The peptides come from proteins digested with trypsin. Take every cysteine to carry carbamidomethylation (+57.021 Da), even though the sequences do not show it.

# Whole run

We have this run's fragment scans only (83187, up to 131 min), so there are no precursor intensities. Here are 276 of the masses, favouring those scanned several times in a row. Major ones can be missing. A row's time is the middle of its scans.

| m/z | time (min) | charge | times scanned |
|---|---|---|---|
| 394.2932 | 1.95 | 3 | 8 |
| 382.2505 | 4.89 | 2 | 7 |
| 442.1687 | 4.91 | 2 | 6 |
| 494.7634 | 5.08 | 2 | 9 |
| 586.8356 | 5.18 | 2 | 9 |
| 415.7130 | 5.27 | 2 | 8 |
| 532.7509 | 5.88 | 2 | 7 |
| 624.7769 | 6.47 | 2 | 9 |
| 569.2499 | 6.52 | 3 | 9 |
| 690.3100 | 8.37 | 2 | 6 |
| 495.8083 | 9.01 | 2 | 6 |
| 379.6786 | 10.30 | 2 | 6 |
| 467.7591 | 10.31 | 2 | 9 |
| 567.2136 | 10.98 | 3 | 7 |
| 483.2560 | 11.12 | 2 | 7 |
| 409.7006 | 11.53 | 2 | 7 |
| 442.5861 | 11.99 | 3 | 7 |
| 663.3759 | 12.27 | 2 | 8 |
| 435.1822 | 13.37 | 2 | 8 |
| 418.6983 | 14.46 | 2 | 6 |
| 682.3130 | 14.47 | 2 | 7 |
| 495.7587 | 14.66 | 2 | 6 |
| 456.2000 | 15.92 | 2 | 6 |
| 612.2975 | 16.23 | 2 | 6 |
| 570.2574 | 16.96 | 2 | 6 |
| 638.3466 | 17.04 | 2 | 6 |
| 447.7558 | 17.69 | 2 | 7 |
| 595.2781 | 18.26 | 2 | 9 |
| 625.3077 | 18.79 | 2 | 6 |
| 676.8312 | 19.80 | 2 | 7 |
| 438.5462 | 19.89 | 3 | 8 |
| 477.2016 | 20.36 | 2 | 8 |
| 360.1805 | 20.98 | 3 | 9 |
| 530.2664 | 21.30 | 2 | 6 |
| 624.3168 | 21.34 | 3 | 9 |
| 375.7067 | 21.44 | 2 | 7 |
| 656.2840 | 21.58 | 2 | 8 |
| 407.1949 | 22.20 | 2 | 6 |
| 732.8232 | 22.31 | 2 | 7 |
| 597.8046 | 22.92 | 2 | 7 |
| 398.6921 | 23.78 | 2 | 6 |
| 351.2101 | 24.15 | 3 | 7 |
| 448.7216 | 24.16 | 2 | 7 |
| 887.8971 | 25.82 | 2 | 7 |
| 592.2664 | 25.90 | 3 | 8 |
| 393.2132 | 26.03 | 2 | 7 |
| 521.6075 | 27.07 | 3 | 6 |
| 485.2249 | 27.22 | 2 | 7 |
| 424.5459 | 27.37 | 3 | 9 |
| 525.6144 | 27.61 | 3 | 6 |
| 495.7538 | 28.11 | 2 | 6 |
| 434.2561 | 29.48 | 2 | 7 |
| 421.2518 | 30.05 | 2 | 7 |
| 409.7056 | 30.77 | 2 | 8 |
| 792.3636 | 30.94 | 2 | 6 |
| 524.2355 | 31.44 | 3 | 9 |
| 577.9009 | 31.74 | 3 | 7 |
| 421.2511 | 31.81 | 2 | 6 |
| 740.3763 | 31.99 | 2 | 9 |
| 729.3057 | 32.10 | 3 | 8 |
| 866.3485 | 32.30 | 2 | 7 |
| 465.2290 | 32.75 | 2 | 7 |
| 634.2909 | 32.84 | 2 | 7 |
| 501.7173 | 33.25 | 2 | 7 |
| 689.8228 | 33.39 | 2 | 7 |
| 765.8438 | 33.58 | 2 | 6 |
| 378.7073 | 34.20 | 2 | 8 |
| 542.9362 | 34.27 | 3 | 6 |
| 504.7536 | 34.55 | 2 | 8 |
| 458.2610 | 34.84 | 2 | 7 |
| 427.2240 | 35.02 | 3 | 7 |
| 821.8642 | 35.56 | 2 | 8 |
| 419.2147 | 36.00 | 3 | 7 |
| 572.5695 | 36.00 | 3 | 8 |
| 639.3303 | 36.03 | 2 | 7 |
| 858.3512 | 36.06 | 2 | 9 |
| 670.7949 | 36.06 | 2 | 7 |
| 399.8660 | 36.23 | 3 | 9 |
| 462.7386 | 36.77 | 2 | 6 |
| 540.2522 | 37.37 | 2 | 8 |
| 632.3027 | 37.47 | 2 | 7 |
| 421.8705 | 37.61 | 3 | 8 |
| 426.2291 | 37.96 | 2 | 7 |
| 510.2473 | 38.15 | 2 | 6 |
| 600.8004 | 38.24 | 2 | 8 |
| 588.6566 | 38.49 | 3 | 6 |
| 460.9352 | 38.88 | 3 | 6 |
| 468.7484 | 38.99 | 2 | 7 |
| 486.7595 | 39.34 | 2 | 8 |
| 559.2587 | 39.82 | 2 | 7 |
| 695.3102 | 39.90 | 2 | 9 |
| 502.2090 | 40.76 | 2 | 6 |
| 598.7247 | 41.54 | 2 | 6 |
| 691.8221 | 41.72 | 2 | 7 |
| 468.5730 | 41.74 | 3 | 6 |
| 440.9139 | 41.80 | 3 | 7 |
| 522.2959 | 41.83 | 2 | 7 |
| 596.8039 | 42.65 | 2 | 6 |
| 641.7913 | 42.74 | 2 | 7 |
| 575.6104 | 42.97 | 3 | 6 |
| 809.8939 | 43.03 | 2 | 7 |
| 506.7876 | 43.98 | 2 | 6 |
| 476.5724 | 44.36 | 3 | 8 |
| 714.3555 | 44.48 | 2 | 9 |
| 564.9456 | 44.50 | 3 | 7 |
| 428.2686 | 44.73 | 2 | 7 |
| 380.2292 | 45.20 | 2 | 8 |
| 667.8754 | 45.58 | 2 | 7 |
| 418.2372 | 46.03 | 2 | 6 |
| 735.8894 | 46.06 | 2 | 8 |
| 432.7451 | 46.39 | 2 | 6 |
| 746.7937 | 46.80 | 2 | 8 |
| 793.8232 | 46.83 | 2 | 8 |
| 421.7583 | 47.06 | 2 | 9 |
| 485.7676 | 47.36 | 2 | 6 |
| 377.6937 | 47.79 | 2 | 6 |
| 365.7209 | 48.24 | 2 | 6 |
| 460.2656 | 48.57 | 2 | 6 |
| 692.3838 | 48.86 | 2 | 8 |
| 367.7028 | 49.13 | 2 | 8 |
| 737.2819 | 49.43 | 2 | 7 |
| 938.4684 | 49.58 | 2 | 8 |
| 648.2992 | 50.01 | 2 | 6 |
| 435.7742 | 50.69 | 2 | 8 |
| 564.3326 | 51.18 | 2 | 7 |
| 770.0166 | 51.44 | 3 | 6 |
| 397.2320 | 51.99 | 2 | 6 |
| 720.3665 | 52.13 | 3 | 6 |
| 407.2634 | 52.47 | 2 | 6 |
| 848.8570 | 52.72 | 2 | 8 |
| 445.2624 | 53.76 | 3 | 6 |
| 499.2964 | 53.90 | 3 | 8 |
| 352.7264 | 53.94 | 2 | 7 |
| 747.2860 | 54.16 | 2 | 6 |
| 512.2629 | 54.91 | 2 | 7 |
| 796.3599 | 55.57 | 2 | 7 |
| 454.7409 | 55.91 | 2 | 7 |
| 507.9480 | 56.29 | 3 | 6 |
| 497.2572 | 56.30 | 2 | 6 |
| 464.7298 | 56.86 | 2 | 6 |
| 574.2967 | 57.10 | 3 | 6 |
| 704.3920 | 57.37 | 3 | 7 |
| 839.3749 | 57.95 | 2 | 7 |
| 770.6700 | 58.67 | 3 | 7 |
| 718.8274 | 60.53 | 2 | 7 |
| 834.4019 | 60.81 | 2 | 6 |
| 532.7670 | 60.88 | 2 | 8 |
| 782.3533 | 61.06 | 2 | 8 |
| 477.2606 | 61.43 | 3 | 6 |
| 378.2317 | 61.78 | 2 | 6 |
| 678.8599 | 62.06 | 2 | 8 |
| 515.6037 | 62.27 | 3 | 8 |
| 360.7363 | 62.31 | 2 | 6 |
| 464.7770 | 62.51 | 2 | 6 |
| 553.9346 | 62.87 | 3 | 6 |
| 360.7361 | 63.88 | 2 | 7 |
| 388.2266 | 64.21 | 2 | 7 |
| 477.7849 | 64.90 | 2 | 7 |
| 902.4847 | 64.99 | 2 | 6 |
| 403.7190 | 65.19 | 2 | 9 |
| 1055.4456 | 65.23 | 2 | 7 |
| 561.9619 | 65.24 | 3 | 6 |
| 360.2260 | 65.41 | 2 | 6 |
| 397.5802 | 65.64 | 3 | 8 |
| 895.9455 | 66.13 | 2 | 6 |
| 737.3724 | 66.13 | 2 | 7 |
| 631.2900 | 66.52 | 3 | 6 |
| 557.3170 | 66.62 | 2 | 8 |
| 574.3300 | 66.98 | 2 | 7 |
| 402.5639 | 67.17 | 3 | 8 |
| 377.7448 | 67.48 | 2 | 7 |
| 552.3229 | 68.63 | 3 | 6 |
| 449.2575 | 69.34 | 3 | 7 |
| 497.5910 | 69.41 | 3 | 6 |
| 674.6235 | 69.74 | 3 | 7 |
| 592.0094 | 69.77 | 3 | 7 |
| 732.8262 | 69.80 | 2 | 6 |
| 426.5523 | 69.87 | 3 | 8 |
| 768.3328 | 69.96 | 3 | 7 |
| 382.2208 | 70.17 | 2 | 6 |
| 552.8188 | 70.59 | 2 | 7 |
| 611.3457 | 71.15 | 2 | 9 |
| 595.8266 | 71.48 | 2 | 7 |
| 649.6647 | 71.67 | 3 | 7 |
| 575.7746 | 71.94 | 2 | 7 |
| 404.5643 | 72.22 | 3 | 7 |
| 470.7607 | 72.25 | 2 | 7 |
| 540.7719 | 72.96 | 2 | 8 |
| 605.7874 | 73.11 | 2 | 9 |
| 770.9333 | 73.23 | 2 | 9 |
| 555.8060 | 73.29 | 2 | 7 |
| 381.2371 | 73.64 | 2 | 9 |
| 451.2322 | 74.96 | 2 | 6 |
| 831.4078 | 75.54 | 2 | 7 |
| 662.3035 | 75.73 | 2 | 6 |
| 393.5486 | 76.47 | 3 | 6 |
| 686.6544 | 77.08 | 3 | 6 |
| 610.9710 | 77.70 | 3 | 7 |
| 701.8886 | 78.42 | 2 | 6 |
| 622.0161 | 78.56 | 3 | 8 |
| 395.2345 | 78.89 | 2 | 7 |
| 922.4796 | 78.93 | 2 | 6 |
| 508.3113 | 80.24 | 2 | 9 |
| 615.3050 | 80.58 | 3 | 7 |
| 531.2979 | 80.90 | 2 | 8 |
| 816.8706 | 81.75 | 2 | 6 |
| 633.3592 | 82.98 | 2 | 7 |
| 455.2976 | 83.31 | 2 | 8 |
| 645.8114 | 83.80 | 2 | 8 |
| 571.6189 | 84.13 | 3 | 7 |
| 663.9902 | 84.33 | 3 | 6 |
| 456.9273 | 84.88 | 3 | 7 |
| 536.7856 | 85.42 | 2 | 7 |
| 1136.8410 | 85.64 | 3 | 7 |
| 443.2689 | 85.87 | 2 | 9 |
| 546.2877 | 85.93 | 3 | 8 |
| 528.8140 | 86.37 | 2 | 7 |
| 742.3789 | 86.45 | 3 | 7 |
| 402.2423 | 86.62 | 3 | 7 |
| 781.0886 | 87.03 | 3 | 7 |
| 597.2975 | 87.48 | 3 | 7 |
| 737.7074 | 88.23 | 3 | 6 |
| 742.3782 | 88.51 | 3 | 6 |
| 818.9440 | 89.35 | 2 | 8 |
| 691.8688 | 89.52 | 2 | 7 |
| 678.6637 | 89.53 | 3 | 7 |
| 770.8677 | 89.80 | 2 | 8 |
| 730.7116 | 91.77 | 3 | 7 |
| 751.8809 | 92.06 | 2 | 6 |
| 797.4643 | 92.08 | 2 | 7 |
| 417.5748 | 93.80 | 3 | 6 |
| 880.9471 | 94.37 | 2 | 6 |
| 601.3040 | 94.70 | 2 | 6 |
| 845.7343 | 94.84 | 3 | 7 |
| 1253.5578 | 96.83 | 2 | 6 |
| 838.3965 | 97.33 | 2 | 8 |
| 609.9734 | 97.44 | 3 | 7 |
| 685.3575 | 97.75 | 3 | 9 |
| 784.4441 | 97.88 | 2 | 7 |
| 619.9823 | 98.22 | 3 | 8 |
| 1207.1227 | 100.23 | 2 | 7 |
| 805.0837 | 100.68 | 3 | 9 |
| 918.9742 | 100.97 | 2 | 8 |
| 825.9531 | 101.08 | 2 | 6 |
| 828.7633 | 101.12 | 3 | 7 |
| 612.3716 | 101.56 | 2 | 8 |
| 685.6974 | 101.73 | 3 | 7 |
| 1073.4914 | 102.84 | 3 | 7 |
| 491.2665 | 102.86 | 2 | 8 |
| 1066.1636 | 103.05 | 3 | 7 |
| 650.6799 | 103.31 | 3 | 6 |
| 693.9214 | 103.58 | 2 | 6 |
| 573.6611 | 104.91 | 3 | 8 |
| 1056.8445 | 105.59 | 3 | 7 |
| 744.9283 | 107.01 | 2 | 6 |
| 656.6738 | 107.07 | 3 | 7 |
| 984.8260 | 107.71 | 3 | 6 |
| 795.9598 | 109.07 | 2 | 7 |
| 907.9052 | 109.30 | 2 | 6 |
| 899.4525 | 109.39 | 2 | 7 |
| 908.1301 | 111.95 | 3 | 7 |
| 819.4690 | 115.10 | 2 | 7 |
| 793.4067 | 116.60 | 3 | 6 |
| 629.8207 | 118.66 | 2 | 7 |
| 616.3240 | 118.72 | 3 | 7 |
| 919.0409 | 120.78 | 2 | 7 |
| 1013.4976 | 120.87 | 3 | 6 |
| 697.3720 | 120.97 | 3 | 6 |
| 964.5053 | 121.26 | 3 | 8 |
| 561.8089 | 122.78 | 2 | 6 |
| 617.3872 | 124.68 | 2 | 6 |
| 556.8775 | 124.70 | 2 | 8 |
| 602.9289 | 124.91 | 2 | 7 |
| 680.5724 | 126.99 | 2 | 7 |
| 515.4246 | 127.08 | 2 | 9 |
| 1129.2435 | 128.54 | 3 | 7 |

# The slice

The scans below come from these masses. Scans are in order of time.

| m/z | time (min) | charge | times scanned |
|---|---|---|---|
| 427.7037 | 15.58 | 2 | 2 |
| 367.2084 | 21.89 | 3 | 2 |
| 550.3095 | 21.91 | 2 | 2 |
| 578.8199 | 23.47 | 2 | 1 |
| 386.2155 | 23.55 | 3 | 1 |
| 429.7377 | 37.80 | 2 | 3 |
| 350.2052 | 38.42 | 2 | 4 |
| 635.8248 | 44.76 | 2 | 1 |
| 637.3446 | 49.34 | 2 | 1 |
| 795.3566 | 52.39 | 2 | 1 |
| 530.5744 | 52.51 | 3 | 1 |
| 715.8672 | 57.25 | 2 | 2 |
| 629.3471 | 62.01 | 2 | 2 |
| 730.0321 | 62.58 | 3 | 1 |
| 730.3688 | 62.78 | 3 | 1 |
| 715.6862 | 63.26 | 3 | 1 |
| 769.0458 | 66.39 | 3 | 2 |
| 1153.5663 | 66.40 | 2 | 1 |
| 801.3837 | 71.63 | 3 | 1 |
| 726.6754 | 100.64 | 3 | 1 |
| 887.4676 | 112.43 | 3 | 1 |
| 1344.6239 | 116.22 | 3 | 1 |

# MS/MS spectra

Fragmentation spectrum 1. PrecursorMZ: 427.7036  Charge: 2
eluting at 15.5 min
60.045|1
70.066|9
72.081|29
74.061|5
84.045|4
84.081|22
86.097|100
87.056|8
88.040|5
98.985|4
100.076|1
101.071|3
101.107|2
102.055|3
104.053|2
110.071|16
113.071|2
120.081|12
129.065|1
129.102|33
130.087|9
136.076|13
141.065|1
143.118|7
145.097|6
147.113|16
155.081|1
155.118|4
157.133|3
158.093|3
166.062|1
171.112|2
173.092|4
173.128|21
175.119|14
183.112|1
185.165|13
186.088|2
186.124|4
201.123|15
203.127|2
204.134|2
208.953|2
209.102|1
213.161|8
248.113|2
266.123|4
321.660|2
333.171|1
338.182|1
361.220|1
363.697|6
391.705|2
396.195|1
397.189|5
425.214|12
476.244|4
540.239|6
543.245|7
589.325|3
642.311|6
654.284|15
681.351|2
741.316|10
Call: TVNDSYR (0.98)
Peak annotations: 60.045 (Imm-S), 72.081 (Imm-V), 74.061 (a1+), 87.056 (Imm-N), 88.040 (Imm-D), 136.076 (Imm-Y), 158.093 (y1-NH3+), 173.128 (a2+), 175.119 (y1+), 183.112 (b2-H2O+), 201.123 (b2+), 338.182 (y2+), 425.214 (y3+), 540.239 (y4+), 654.284 (y5+)

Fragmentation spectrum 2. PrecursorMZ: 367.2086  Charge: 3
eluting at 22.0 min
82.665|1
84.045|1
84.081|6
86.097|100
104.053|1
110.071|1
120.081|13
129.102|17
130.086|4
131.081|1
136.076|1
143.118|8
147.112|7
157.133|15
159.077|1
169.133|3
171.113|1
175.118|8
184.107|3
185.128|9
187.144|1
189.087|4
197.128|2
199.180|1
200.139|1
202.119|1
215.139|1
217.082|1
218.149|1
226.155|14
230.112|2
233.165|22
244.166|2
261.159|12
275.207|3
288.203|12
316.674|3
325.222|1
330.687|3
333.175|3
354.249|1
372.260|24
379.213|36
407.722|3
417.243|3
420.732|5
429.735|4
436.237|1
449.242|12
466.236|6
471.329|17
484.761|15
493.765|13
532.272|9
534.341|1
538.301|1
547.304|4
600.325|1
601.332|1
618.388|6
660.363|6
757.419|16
Call: IAGTPKDEIR (0.99)
Peak annotations: 84.045 (Imm-E-H2O), 84.081 (Imm-K-NH3), 86.097 (Imm-L/I), 131.081 (internal-GT-CO), 157.133 (a2+), 159.077 (internal-GT), 175.118 (y1+), 185.128 (b2+), 226.155 (internal-PK), 230.112 (internal-AGT), 288.203 (y2+), 330.687 (y5++), 379.213 (y6++), 417.243 (y3+), 420.732 (y7-H2O++), 429.735 (y7++), 449.242 (y8-H2O++), 484.761 (y9-H2O++), 493.765 (y9++), 532.272 (y4+), 660.363 (y5+), 757.419 (y6+)

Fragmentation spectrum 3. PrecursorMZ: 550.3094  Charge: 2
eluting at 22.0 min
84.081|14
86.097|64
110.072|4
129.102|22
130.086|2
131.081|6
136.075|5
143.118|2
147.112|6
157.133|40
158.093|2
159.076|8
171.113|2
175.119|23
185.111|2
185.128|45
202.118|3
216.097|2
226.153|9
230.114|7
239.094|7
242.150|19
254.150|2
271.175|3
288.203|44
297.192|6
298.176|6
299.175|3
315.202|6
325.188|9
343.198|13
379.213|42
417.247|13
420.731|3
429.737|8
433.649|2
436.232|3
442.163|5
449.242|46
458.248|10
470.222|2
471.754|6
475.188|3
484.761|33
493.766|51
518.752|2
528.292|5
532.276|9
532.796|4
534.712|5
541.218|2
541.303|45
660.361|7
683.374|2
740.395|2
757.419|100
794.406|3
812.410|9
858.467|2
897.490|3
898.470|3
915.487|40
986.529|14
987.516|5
Same neutral mass as scan 2, in a different charge state and at about the same time. Shared peaks include that scan's y2+, y3+, y4+, y5+, y6+, y6++, y7++ and y9++.
Call: IAGTPKDEIR (0.99)
Peak annotations: 84.081 (Imm-K-NH3), 86.097 (Imm-L/I), 131.081 (internal-GT-CO), 157.133 (a2+), 158.093 (y1-NH3+), 159.076 (internal-GT), 175.119 (y1+), 185.128 (b2+), 226.153 (internal-PK), 230.114 (internal-AGT), 242.150 (b3+), 271.175 (y2-NH3+), 288.203 (y2+), 315.202 (a4+), 325.188 (b4-H2O+), 343.198 (b4+), 379.213 (y6++), 417.247 (y3+), 420.731 (y7-H2O++), 429.737 (y7++), 449.242 (y8-H2O++), 458.248 (y8++), 470.222 (internal-PKDE), 484.761 (y9-H2O++), 493.766 (y9++), 532.276 (y4+), 541.303 (parent-H2O++), 660.361 (y5+), 683.374 (b7+), 740.395 (y6-NH3+), 757.419 (y6+), 794.406 (b8-H2O+), 812.410 (b8+), 858.467 (y7+), 898.470 (y8-NH3+), 915.487 (y8+), 986.529 (y9+)

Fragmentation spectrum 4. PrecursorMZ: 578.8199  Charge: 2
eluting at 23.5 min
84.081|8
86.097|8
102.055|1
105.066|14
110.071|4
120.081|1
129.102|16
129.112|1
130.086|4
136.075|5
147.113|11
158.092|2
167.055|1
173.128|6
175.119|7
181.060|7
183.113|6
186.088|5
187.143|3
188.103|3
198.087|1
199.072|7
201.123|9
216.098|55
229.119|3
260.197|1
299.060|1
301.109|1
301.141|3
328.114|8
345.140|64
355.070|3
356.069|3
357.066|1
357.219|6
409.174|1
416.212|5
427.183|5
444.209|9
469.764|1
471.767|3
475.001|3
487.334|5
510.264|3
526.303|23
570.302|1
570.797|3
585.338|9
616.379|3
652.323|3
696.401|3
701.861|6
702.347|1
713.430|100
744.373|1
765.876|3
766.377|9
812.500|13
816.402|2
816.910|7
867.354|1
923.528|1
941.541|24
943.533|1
Call: SQEVPEAIRK (0.99)
Peak annotations: 84.081 (Imm-K-NH3), 86.097 (Imm-L/I), 102.055 (Imm-E), 129.102 (y1-H2O+), 129.112 (Imm-R), 130.086 (y1-NH3+), 147.113 (y1+), 188.103 (a2+), 198.087 (b2-H2O+), 199.072 (b2-NH3+), 201.123 (internal-EV-CO), 216.098 (b2+), 229.119 (internal-EV), 328.114 (b3-NH3+), 345.140 (b3+), 357.219 (y6++), 416.212 (a4+), 427.183 (b4-NH3+), 444.209 (b4+), 487.334 (y4+), 526.303 (y9-H2O++), 570.302 (parent-NH3++), 616.379 (y5+), 696.401 (y6-NH3+), 713.430 (y6+), 812.500 (y7+), 923.528 (y8-H2O+), 941.541 (y8+)

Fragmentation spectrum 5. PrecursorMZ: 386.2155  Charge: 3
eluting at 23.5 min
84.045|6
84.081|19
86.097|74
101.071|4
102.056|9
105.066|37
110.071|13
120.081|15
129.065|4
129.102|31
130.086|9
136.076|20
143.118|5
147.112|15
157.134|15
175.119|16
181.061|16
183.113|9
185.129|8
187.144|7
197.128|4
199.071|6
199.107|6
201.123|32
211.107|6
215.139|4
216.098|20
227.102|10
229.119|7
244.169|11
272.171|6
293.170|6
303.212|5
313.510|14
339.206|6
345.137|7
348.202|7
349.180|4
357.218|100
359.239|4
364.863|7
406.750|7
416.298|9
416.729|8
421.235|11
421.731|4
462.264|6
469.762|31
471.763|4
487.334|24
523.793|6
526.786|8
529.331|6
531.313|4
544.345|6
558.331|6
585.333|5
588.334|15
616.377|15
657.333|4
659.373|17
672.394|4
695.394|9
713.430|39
Same neutral mass as scan 4, in a different charge state and at about the same time. Recurring here: that scan's b2+, b3+, y1+, y4+, y5+, y6+ and y6++.
Call: SQEVPEAIRK (0.99)
Peak annotations: 84.045 (Imm-E-H2O), 84.081 (Imm-K-NH3), 86.097 (Imm-L/I), 101.071 (Imm-Q), 102.056 (Imm-E), 129.102 (y1-H2O+), 130.086 (y1-NH3+), 147.112 (y1+), 157.134 (internal-AI-CO), 185.129 (internal-AI), 197.128 (internal-VP), 199.071 (b2-NH3+), 199.107 (internal-PE-CO), 201.123 (internal-EV-CO), 211.107 (internal-EV-H2O), 216.098 (b2+), 227.102 (internal-PE), 229.119 (internal-EV), 244.169 (y4++), 303.212 (y2+), 345.137 (b3+), 357.218 (y6++), 406.750 (y7++), 416.298 (y3+), 462.264 (y8-H2O++), 487.334 (y4+), 526.786 (y9-NH3++), 616.377 (y5+), 713.430 (y6+)

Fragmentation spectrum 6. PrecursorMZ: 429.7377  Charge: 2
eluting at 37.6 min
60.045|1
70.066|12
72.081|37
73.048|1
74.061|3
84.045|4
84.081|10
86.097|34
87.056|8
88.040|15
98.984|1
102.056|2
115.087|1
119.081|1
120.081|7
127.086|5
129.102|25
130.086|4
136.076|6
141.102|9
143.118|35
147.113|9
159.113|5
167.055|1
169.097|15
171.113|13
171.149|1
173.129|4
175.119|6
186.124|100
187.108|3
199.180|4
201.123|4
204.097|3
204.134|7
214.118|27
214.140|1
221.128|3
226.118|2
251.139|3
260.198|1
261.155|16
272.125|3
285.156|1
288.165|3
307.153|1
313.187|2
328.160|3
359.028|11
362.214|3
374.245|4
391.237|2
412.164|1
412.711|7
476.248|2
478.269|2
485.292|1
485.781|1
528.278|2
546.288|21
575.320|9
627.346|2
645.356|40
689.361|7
Call: NVVDGLGGK (0.99)
Peak annotations: 72.081 (Imm-V), 84.081 (Imm-K-NH3), 86.097 (Imm-L/I), 87.056 (a1+), 88.040 (Imm-D), 129.102 (y1-H2O+), 130.086 (y1-NH3+), 143.118 (internal-GL-CO), 147.113 (y1+), 171.113 (internal-GL), 186.124 (a2+), 187.108 (y2-NH3+), 204.134 (y2+), 214.118 (b2+), 261.155 (y3+), 272.125 (internal-VDG), 285.156 (internal-GLGG), 313.187 (b3+), 528.278 (y6-H2O+), 546.288 (y6+), 627.346 (y7-H2O+), 645.356 (y7+)

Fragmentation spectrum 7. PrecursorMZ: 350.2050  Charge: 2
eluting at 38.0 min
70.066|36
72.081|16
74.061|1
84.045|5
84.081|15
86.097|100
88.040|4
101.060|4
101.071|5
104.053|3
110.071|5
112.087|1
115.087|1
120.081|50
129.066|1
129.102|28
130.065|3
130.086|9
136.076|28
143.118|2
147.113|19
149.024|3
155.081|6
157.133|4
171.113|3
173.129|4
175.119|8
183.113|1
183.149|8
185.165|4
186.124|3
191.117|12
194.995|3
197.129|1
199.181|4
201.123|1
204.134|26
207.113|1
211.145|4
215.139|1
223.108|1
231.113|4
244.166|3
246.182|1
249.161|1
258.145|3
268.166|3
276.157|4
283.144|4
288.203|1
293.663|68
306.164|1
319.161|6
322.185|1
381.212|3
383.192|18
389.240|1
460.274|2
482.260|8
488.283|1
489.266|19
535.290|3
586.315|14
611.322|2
Call: LPGIDGK (0.98)
Peak annotations: 70.066 (Imm-P), 84.081 (Imm-K-NH3), 86.097 (Imm-L/I), 88.040 (Imm-D), 129.102 (y1-H2O+), 130.086 (y1-NH3+), 143.118 (internal-GI-CO), 147.113 (y1+), 155.081 (internal-PG), 171.113 (internal-GI), 183.149 (a2+), 186.124 (y2-H2O+), 204.134 (y2+), 211.145 (b2+), 268.166 (b3+), 293.663 (y6++), 319.161 (y3+), 383.192 (internal-PGID), 489.266 (y5+), 535.290 (b6-H2O+), 586.315 (y6+)

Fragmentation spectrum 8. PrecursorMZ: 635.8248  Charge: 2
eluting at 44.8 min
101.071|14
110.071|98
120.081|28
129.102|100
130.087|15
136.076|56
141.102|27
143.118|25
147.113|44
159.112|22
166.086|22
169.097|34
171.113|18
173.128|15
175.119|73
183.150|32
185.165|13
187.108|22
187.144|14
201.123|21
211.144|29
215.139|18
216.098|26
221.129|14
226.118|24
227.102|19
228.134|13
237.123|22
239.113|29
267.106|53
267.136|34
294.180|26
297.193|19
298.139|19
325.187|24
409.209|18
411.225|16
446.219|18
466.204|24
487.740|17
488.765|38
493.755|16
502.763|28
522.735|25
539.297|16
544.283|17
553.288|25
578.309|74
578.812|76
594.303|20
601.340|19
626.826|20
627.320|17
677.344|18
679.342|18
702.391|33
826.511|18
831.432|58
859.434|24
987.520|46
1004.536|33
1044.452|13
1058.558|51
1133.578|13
Call: HEAQKPEALTF (0.99)
Peak annotations: 101.071 (Imm-Q), 110.071 (Imm-H), 120.081 (Imm-F), 166.086 (y1+), 239.113 (a2+), 267.106 (b2+), 267.136 (y2+), 298.139 (internal-PEA), 411.225 (internal-PEAL), 446.219 (b8++), 466.204 (b4+), 493.755 (b9-H2O++), 502.763 (b9++), 544.283 (b10-H2O++), 553.288 (b10++), 594.303 (b5+), 626.826 (parent-H2O++), 627.320 (parent-NH3++), 677.344 (y6+), 987.520 (y9-NH3+), 1004.536 (b9+), 1133.578 (y10+)
Further peaks fit a co-eluting peptide: IPAGVETGQQIR [z=2] - 175.119 (y1+), 211.144 (b2+), 601.340 (y5+), 702.391 (y6+), 831.432 (y7+), 1058.558 (y10+)

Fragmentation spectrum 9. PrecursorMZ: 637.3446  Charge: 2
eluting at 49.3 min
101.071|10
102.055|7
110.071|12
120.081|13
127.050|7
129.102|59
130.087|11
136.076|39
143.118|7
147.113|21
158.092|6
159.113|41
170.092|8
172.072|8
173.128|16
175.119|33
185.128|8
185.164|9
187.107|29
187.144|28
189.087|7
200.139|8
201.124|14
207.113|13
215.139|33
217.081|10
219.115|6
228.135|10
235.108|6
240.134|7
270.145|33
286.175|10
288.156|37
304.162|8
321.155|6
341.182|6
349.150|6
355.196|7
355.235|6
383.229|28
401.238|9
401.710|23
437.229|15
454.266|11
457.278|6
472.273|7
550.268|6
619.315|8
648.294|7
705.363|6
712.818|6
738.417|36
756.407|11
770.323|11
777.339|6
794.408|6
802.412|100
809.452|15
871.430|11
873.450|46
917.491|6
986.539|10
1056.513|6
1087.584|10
Call: SVTIAPTM[Oxidation]GPGVK (0.99)
Peak annotations: 129.102 (y1-H2O+), 130.087 (y1-NH3+), 147.113 (y1+), 159.113 (a2+), 173.128 (internal-VT-CO), 185.128 (internal-IA), 187.107 (b2+), 187.144 (internal-TI-CO), 201.124 (internal-VT), 215.139 (internal-TI), 270.145 (b3-H2O+), 286.175 (y3-NH3+), 288.156 (b3+), 383.229 (b4-H2O+), 401.238 (b4+), 401.710 (y8++), 437.229 (y9++), 454.266 (b5-H2O+), 457.278 (y5+), 472.273 (b5+), 705.363 (y7+), 738.417 (y8-CH4SO+), 802.412 (y8+), 809.452 (y9-CH4SO+), 873.450 (y9+), 986.539 (y10+), 1087.584 (y11+)

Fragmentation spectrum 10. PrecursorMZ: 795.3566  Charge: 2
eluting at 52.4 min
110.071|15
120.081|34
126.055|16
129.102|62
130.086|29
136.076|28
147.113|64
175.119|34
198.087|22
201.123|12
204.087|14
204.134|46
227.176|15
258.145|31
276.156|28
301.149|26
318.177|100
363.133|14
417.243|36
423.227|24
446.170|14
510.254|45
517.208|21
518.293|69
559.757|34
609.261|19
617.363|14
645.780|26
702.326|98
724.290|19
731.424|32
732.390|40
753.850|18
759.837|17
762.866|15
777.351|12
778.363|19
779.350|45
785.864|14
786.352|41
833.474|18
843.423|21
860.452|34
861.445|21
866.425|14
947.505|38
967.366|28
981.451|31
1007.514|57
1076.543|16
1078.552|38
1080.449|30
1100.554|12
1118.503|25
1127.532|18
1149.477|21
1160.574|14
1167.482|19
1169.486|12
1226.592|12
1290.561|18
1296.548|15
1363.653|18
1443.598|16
Call: ADLGDHDENISFEK (0.99)
Peak annotations: 110.071 (Imm-H), 120.081 (Imm-F), 129.102 (y1-H2O+), 130.086 (y1-NH3+), 147.113 (y1+), 201.123 (internal-IS), 258.145 (y2-H2O+), 276.156 (y2+), 423.227 (y3+), 510.254 (y4+), 559.757 (y9++), 609.261 (b6+), 645.780 (y11++), 702.326 (y12++), 724.290 (b7+), 759.837 (y13++), 786.352 (parent-H2O++), 866.425 (y7+), 967.366 (b9+), 981.451 (y8+), 1080.449 (b10+), 1118.503 (y9+), 1149.477 (b11-H2O+), 1167.482 (b11+), 1290.561 (y11+), 1296.548 (b12-H2O+), 1443.598 (b13+)

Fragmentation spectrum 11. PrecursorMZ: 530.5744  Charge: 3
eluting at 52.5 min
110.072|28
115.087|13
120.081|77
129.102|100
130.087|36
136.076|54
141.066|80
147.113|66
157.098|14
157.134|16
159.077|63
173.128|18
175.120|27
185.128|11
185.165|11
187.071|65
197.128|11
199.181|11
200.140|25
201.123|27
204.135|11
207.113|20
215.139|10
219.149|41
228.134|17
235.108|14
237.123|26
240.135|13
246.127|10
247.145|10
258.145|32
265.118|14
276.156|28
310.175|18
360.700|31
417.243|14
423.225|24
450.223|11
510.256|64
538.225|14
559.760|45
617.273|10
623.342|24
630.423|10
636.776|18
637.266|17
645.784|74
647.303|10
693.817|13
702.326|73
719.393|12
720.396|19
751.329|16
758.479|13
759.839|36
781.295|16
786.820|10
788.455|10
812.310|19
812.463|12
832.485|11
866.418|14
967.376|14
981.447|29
Same neutral mass as scan 10, at another charge and at about the same time. Shared peaks include that scan's y3+, y4+, y7+, y8+, y9++, y11++, y12++ and y13++.
Call: ADLGDHDENISFEK (0.99)
Peak annotations: 110.072 (Imm-H), 120.081 (Imm-F), 129.102 (y1-H2O+), 130.087 (y1-NH3+), 147.113 (y1+), 159.077 (a2+), 173.128 (internal-IS-CO), 187.071 (b2+), 200.140 (internal-NI-CO), 201.123 (internal-IS), 207.113 (internal-SF-CO), 228.134 (internal-NI), 235.108 (internal-SF), 258.145 (y2-H2O+), 276.156 (y2+), 423.225 (y3+), 510.256 (y4+), 559.760 (y9++), 617.273 (y10++), 623.342 (y5+), 636.776 (y11-H2O++), 637.266 (y11-NH3++), 645.784 (y11++), 693.817 (y12-NH3++), 702.326 (y12++), 751.329 (y13-NH3++), 759.839 (y13++), 866.418 (y7+), 967.376 (b9+), 981.447 (y8+)

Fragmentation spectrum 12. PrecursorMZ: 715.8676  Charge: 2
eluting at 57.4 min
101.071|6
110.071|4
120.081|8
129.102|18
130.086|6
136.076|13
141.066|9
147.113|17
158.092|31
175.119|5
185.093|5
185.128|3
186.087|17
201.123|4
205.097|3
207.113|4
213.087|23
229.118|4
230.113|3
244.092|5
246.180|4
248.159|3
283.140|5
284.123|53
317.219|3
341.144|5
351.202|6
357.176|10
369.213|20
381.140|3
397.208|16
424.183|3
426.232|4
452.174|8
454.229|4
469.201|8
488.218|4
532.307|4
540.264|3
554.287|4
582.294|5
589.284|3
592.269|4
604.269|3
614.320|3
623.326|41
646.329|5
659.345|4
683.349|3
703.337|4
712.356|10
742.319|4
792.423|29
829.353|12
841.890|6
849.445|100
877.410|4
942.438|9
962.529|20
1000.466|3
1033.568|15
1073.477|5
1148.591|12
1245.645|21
Call: no reliable match

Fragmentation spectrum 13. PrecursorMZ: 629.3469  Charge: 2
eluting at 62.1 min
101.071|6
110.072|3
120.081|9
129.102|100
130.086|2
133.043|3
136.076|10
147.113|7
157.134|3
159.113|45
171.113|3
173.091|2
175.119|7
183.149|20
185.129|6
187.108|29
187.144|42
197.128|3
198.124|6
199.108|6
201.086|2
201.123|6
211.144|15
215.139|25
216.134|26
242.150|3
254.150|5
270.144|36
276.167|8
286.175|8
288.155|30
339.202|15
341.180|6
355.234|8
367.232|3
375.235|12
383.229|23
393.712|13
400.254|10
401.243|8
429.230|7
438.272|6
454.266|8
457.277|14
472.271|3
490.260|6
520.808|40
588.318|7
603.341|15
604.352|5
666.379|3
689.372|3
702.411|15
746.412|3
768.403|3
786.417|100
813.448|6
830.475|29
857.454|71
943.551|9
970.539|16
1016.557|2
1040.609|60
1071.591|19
Against scan 9, the neutral mass is about 16.00 Da lighter. Recurring here: that scan's b2+, b3+, b4+, y1+ and y5+. Shifted by that mass, divided by the ion's charge: scan 9's y8+ to 786.417, y8++ to 393.712, y9+ to 857.454, y9++ to 429.230, y10+ to 970.539.
Call: SVTIAPTMGPGVK (0.99)
Peak annotations: 129.102 (y1-H2O+), 130.086 (y1-NH3+), 147.113 (y1+), 157.134 (internal-IA-CO), 159.113 (a2+), 171.113 (internal-PT-CO), 185.129 (internal-IA), 187.108 (b2+), 187.144 (internal-TI-CO), 197.128 (internal-TI-H2O), 199.108 (internal-PT), 201.123 (internal-VT), 215.139 (internal-TI), 254.150 (internal-PGV), 270.144 (b3-H2O+), 286.175 (y3-NH3+), 288.155 (b3+), 383.229 (b4-H2O+), 393.712 (y8++), 400.254 (y4+), 401.243 (b4+), 429.230 (y9++), 454.266 (b5-H2O+), 457.277 (y5+), 588.318 (y6+), 768.403 (y8-H2O+), 786.417 (y8+), 857.454 (y9+), 970.539 (y10+), 1071.591 (y11+)

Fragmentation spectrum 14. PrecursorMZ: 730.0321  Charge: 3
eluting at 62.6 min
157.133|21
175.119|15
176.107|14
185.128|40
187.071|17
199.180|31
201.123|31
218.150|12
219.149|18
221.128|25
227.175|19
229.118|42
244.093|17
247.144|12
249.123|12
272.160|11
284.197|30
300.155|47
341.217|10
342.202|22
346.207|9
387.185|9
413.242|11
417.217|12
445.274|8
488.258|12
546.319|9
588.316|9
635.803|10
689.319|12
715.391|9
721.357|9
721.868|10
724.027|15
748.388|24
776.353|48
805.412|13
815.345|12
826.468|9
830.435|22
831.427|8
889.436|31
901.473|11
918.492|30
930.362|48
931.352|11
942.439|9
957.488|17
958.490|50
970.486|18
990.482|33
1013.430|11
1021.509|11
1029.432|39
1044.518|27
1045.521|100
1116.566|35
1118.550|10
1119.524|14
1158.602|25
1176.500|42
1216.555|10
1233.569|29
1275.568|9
Call: FTSDKFESAKEGLSDGLSAAK (0.90)
Peak annotations: 201.123 (y2-NH3+), 218.150 (y2+), 221.128 (a2+), 249.123 (b2+), 272.160 (y3-NH3+), 300.155 (internal-EGL), 546.319 (y6+), 588.316 (y12++), 635.803 (b11++), 724.027 (parent-H2O+++), 748.388 (y8+), 805.412 (y16++), 901.473 (y10-NH3+), 918.492 (y10+), 942.439 (b8+), 970.486 (y19++), 1021.509 (b20++), 1158.602 (y12-NH3+)
Further peaks fit a co-eluting peptide: DLIASGADQAAVQAK [z=2] - 229.118 (b2+), 342.202 (b3+), 346.207 (y3+), 413.242 (b4+), 830.435 (y8+), 1116.566 (y12+)

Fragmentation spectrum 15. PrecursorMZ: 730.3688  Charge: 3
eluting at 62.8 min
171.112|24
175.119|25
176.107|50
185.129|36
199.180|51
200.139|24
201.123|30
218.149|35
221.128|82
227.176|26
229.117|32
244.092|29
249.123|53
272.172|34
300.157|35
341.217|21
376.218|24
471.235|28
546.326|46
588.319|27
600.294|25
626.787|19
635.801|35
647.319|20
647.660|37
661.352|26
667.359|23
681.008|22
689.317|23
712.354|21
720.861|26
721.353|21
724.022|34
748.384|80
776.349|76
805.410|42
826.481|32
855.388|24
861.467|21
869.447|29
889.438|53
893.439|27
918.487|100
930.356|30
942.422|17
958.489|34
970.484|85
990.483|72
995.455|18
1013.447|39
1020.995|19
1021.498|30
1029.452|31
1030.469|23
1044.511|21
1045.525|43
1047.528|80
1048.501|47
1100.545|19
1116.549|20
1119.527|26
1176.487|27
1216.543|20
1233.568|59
Call: FTSDKFESAKEGLSDGLSAAK isolated at M+1 (0.99)
Peak annotations: 171.112 (internal-GL), 200.139 (y2-H2O+), 201.123 (y2-NH3+), 218.149 (y2+), 221.128 (a2+), 249.123 (b2+), 300.157 (internal-EGL), 376.218 (y4+), 546.326 (y6+), 588.319 (y12++), 626.787 (b11-H2O++), 635.801 (b11++), 661.352 (y7+), 667.359 (y14++), 681.008 (y20+++), 720.861 (b13++), 724.022 (parent-H2O+++), 748.384 (y8+), 805.410 (y16++), 855.388 (b7+), 861.467 (y9+), 869.447 (y17++), 918.487 (y10+), 942.422 (b8+), 970.484 (y19++), 995.455 (b9-H2O+), 1013.447 (b9+), 1020.995 (y20++), 1021.498 (b20++), 1047.528 (y11+)

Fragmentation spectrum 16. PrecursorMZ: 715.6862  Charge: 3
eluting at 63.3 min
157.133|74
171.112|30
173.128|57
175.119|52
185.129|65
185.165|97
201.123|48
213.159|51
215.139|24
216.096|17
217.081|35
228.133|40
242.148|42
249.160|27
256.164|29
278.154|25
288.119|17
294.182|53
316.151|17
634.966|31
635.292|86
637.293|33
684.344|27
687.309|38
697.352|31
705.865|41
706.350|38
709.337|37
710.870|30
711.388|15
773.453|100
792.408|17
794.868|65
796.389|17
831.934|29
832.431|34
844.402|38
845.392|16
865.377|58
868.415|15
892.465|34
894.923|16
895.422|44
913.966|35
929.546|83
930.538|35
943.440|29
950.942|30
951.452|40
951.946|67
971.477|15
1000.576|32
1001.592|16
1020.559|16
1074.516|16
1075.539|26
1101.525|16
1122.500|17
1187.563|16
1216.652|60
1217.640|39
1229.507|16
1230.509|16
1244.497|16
Call: AGINTVHDLTEKTEPEMMK isolated at M+1 (0.99)
Peak annotations: 242.148 (b3+), 278.154 (y2+), 634.966 (y16+++), 635.292 (y5+), 709.337 (parent-H2O+++), 794.868 (y13++), 844.402 (y14++), 865.377 (y7+), 868.415 (b16++), 894.923 (y15++), 895.422 (y15++ M+1), 943.440 (y16-NH3++), 951.946 (y16++), 1122.500 (y9+)

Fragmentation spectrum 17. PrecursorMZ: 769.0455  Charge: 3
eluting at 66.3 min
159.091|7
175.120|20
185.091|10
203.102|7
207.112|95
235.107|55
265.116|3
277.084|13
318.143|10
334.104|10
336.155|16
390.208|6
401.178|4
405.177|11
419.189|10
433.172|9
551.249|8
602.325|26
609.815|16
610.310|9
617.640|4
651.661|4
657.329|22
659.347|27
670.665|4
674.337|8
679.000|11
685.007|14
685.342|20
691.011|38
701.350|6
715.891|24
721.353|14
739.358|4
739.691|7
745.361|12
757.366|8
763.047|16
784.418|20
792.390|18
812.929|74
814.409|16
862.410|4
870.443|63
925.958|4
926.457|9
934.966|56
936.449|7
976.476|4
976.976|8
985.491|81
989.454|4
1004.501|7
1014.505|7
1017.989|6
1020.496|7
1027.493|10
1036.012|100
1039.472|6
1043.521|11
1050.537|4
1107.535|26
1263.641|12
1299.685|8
Call: AYTTEDGHIVTFRPDLNAER (0.99)
Peak annotations: 175.120 (y1+), 185.091 (internal-TT-H2O), 203.102 (internal-TT), 207.112 (a2+), 235.107 (b2+), 265.116 (internal-YT), 318.143 (b3-H2O+), 336.155 (b3+), 419.189 (b4-H2O+), 602.325 (y5+), 609.815 (y10++), 657.329 (y17+++), 659.347 (y11++), 691.011 (y18+++), 715.891 (y12++), 745.361 (y19+++), 763.047 (parent-H2O+++), 784.418 (y13++), 812.929 (y14++), 814.409 (y7+), 870.443 (y15++), 925.958 (y16-H2O++), 926.457 (y16-NH3++), 934.966 (y16++), 976.476 (y17-H2O++), 976.976 (y17-NH3++), 985.491 (y17++), 1027.493 (y18-NH3++), 1036.012 (y18++), 1299.685 (y11-H2O+)

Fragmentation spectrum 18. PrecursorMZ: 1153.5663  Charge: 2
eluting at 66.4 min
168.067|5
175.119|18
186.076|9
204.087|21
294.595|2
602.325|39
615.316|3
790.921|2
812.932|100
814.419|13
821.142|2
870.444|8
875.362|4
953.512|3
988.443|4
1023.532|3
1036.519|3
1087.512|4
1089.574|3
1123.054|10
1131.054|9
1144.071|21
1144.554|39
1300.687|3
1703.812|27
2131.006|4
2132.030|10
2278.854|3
Call: AYTTEDGHIVTFRPDLNAER isolated at M+1 (0.90)
Peak annotations: 175.119 (y1+), 602.325 (y5+), 812.932 (y14++), 814.419 (y7+), 870.444 (y15++), 875.362 (b8+), 988.443 (b9+), 1087.512 (b10+), 1144.071 (parent-H2O++), 1144.554 (parent-NH3++), 1300.687 (y11-NH3+), 1703.812 (b15+), 2131.006 (b19+)

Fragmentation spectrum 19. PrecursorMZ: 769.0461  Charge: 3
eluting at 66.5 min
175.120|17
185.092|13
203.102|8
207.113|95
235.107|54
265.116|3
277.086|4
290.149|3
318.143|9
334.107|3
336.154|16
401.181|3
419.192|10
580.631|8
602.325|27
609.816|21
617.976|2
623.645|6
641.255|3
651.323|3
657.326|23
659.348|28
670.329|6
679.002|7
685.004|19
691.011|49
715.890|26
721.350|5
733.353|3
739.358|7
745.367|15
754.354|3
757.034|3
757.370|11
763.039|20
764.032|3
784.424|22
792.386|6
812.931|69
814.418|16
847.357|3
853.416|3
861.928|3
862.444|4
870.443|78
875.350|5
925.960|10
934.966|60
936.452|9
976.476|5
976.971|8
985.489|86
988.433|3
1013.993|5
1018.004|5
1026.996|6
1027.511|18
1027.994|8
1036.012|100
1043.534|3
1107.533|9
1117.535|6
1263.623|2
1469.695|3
Same precursor as scan 17 and at about the same time. The peaks in common include that scan's y14++, y15++, y16++, y17++, y17+++, y18++, y18+++ and y19+++.
Call: AYTTEDGHIVTFRPDLNAER (0.99)
Peak annotations: 175.120 (y1+), 185.092 (internal-TT-H2O), 203.102 (internal-TT), 207.113 (a2+), 235.107 (b2+), 265.116 (internal-YT), 318.143 (b3-H2O+), 336.154 (b3+), 419.192 (b4-H2O+), 602.325 (y5+), 609.816 (y10++), 657.326 (y17+++), 659.348 (y11++), 691.011 (y18+++), 715.890 (y12++), 745.367 (y19+++), 763.039 (parent-H2O+++), 784.424 (y13++), 812.931 (y14++), 847.357 (a8+), 861.928 (y15-NH3++), 870.443 (y15++), 875.350 (b8+), 925.960 (y16-H2O++), 934.966 (y16++), 976.476 (y17-H2O++), 976.971 (y17-NH3++), 985.489 (y17++), 988.433 (b9+), 1026.996 (y18-H2O++), 1036.012 (y18++), 1117.535 (y19++)

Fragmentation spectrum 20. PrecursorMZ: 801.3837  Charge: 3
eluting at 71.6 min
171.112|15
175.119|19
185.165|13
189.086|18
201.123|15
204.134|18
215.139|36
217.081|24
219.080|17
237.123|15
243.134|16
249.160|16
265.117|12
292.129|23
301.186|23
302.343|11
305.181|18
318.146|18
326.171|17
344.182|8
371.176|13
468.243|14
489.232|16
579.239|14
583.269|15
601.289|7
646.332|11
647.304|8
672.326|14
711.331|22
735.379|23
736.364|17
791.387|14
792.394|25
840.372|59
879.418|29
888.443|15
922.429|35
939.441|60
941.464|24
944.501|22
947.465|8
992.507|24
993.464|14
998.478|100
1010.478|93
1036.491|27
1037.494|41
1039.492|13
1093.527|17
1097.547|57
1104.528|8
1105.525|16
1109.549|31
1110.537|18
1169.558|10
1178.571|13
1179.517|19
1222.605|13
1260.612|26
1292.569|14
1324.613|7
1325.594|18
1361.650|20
Call: SEYQAGKGTPCLVAVEQDYTGK isolated at M+1 (0.99)
Peak annotations: 189.086 (a2+), 204.134 (y2+), 217.081 (b2+), 305.181 (y3+), 371.176 (internal-PCL), 468.243 (y4+), 579.239 (b5+), 583.269 (y5+), 711.331 (y6+), 840.372 (y7+), 922.429 (b9+), 939.441 (y8+), 947.465 (y18++), 993.464 (y9-NH3+), 1010.478 (y9+), 1109.549 (y10+), 1179.517 (b11+)

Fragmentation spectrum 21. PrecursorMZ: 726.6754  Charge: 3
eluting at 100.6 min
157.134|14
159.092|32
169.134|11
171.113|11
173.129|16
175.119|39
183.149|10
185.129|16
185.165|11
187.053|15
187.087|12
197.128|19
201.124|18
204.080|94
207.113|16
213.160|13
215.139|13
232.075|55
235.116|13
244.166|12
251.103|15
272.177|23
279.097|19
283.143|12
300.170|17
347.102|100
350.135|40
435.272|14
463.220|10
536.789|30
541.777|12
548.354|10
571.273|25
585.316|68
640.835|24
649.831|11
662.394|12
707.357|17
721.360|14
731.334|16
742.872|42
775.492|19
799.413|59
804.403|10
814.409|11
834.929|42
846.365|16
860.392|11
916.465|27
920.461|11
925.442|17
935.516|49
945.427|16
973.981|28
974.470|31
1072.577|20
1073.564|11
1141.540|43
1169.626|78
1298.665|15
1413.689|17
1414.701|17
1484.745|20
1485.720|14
Call: CADYALADEPHCLNIFIR (0.99)
Peak annotations: 157.134 (internal-AL-CO), 175.119 (y1+), 185.129 (internal-AL), 204.080 (a2+), 232.075 (b2+), 251.103 (internal-DY-CO), 279.097 (internal-DY), 347.102 (b3+), 350.135 (internal-ADY), 435.272 (y3+), 463.220 (internal-DYAL), 536.789 (y8++), 548.354 (y4+), 585.316 (y9++), 640.835 (y10-H2O++), 649.831 (y10++), 662.394 (y5+), 707.357 (y11++), 742.872 (y12++), 775.492 (y6+), 799.413 (y13++), 834.929 (y14++), 916.465 (y15++), 935.516 (y7+), 973.981 (y16++), 1072.577 (y8+), 1169.626 (y9+), 1298.665 (y10+), 1413.689 (y11+), 1414.701 (y11+ M+1), 1484.745 (y12+)

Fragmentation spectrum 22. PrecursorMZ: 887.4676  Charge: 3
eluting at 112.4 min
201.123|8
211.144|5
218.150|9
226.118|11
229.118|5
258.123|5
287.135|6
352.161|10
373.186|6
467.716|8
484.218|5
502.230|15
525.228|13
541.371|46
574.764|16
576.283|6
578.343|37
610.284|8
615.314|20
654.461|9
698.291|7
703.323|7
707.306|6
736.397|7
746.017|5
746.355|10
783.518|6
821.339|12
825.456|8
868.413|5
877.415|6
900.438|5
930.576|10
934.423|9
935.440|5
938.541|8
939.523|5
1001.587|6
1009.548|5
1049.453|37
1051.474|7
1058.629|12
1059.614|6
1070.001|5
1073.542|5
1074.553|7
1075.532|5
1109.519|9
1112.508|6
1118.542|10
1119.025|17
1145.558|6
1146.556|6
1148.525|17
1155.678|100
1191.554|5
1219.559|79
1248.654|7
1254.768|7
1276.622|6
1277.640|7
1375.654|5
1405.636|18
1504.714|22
Call: HDVPEENIDVAWVPGAFEIPLIAK isolated at M+1 (0.99)
Peak annotations: 201.123 (y2-NH3+), 211.144 (internal-IP), 218.150 (y2+), 226.118 (internal-PGA), 229.118 (internal-ID), 258.123 (internal-AW), 352.161 (b3+), 373.186 (internal-PGAF), 467.716 (b8++), 502.230 (internal-PGAFE), 525.228 (b9++), 541.371 (y5+), 574.764 (b10++), 578.343 (y11++), 610.284 (b11++), 615.314 (internal-PGAFEI), 654.461 (y6+), 703.323 (b12++), 707.306 (b6+), 821.339 (b7+), 930.576 (y8+), 934.423 (b8+), 1001.587 (y9+), 1049.453 (b9+), 1058.629 (y10+), 1148.525 (b10+), 1155.678 (y11+), 1219.559 (b11+), 1405.636 (b12+), 1504.714 (b13+)

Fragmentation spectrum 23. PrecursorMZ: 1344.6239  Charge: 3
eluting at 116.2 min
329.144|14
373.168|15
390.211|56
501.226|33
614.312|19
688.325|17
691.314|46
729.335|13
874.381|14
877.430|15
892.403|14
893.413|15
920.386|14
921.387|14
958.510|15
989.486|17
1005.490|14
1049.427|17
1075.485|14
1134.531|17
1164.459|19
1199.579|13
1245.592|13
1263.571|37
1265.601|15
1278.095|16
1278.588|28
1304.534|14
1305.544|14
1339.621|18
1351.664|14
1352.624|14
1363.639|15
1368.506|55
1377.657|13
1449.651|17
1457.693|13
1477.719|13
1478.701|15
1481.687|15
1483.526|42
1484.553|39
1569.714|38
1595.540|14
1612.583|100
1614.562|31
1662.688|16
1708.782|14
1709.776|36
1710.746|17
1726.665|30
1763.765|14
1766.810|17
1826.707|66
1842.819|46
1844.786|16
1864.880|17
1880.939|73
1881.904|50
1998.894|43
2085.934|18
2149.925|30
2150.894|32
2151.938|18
Call: TAAEQIDYLEELVNKYPIITIEDGM[Oxidation]DENDWDGWK isolated at M+2 (0.95)
Peak annotations: 329.144 (internal-AEQ), 373.168 (b4+), 390.211 (y3+), 501.226 (b5+), 614.312 (b6+), 691.314 (y5+), 729.335 (b7+), 874.381 (b8-H2O+), 892.403 (b8+), 893.413 (b8+ M+1), 920.386 (y7+), 921.387 (y7+ M+1), 989.486 (b17++), 1005.490 (b9+), 1049.427 (y8+), 1075.485 (y18++), 1134.531 (b10+), 1164.459 (y9+), 1263.571 (b11+), 1278.095 (y21++), 1278.588 (y21++ M+1), 1351.664 (b24-NH3++), 1368.506 (y11+), 1457.693 (b13-H2O+), 1483.526 (y12+), 1569.714 (y26++), 1595.540 (y13-NH3+), 1612.583 (y13+), 1708.782 (y28++), 1826.707 (y15+), 1880.939 (b16+), 2085.934 (y18-CH4SO+), 2149.925 (y18+)

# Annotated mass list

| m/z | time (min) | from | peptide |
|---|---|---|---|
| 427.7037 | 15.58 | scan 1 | TVNDSYR |
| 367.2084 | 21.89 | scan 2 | IAGTPKDEIR |
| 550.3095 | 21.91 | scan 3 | IAGTPKDEIR |
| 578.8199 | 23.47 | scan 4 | SQEVPEAIRK |
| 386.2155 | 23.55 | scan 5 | SQEVPEAIRK |
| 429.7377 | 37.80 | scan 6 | NVVDGLGGK |
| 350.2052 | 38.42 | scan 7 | LPGIDGK |
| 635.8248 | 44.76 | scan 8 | HEAQKPEALTF |
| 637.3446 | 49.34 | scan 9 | SVTIAPTM[Oxidation]GPGVK |
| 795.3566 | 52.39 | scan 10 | ADLGDHDENISFEK |
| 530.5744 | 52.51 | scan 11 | ADLGDHDENISFEK |
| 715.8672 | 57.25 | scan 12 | unknown |
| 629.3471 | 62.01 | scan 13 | SVTIAPTMGPGVK |
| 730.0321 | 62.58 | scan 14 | FTSDKFESAKEGLSDGLSAAK |
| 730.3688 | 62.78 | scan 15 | FTSDKFESAKEGLSDGLSAAK isolated at M+1 |
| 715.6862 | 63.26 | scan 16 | AGINTVHDLTEKTEPEMMK isolated at M+1 |
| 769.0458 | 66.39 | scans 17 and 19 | AYTTEDGHIVTFRPDLNAER |
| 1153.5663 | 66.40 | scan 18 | AYTTEDGHIVTFRPDLNAER isolated at M+1 |
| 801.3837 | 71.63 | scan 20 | SEYQAGKGTPCLVAVEQDYTGK isolated at M+1 |
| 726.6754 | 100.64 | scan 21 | CADYALADEPHCLNIFIR |
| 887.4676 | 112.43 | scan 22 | HDVPEENIDVAWVPGAFEIPLIAK isolated at M+1 |
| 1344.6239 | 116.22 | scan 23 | TAAEQIDYLEELVNKYPIITIEDGM[Oxidation]DENDWDGWK isolated at M+2 |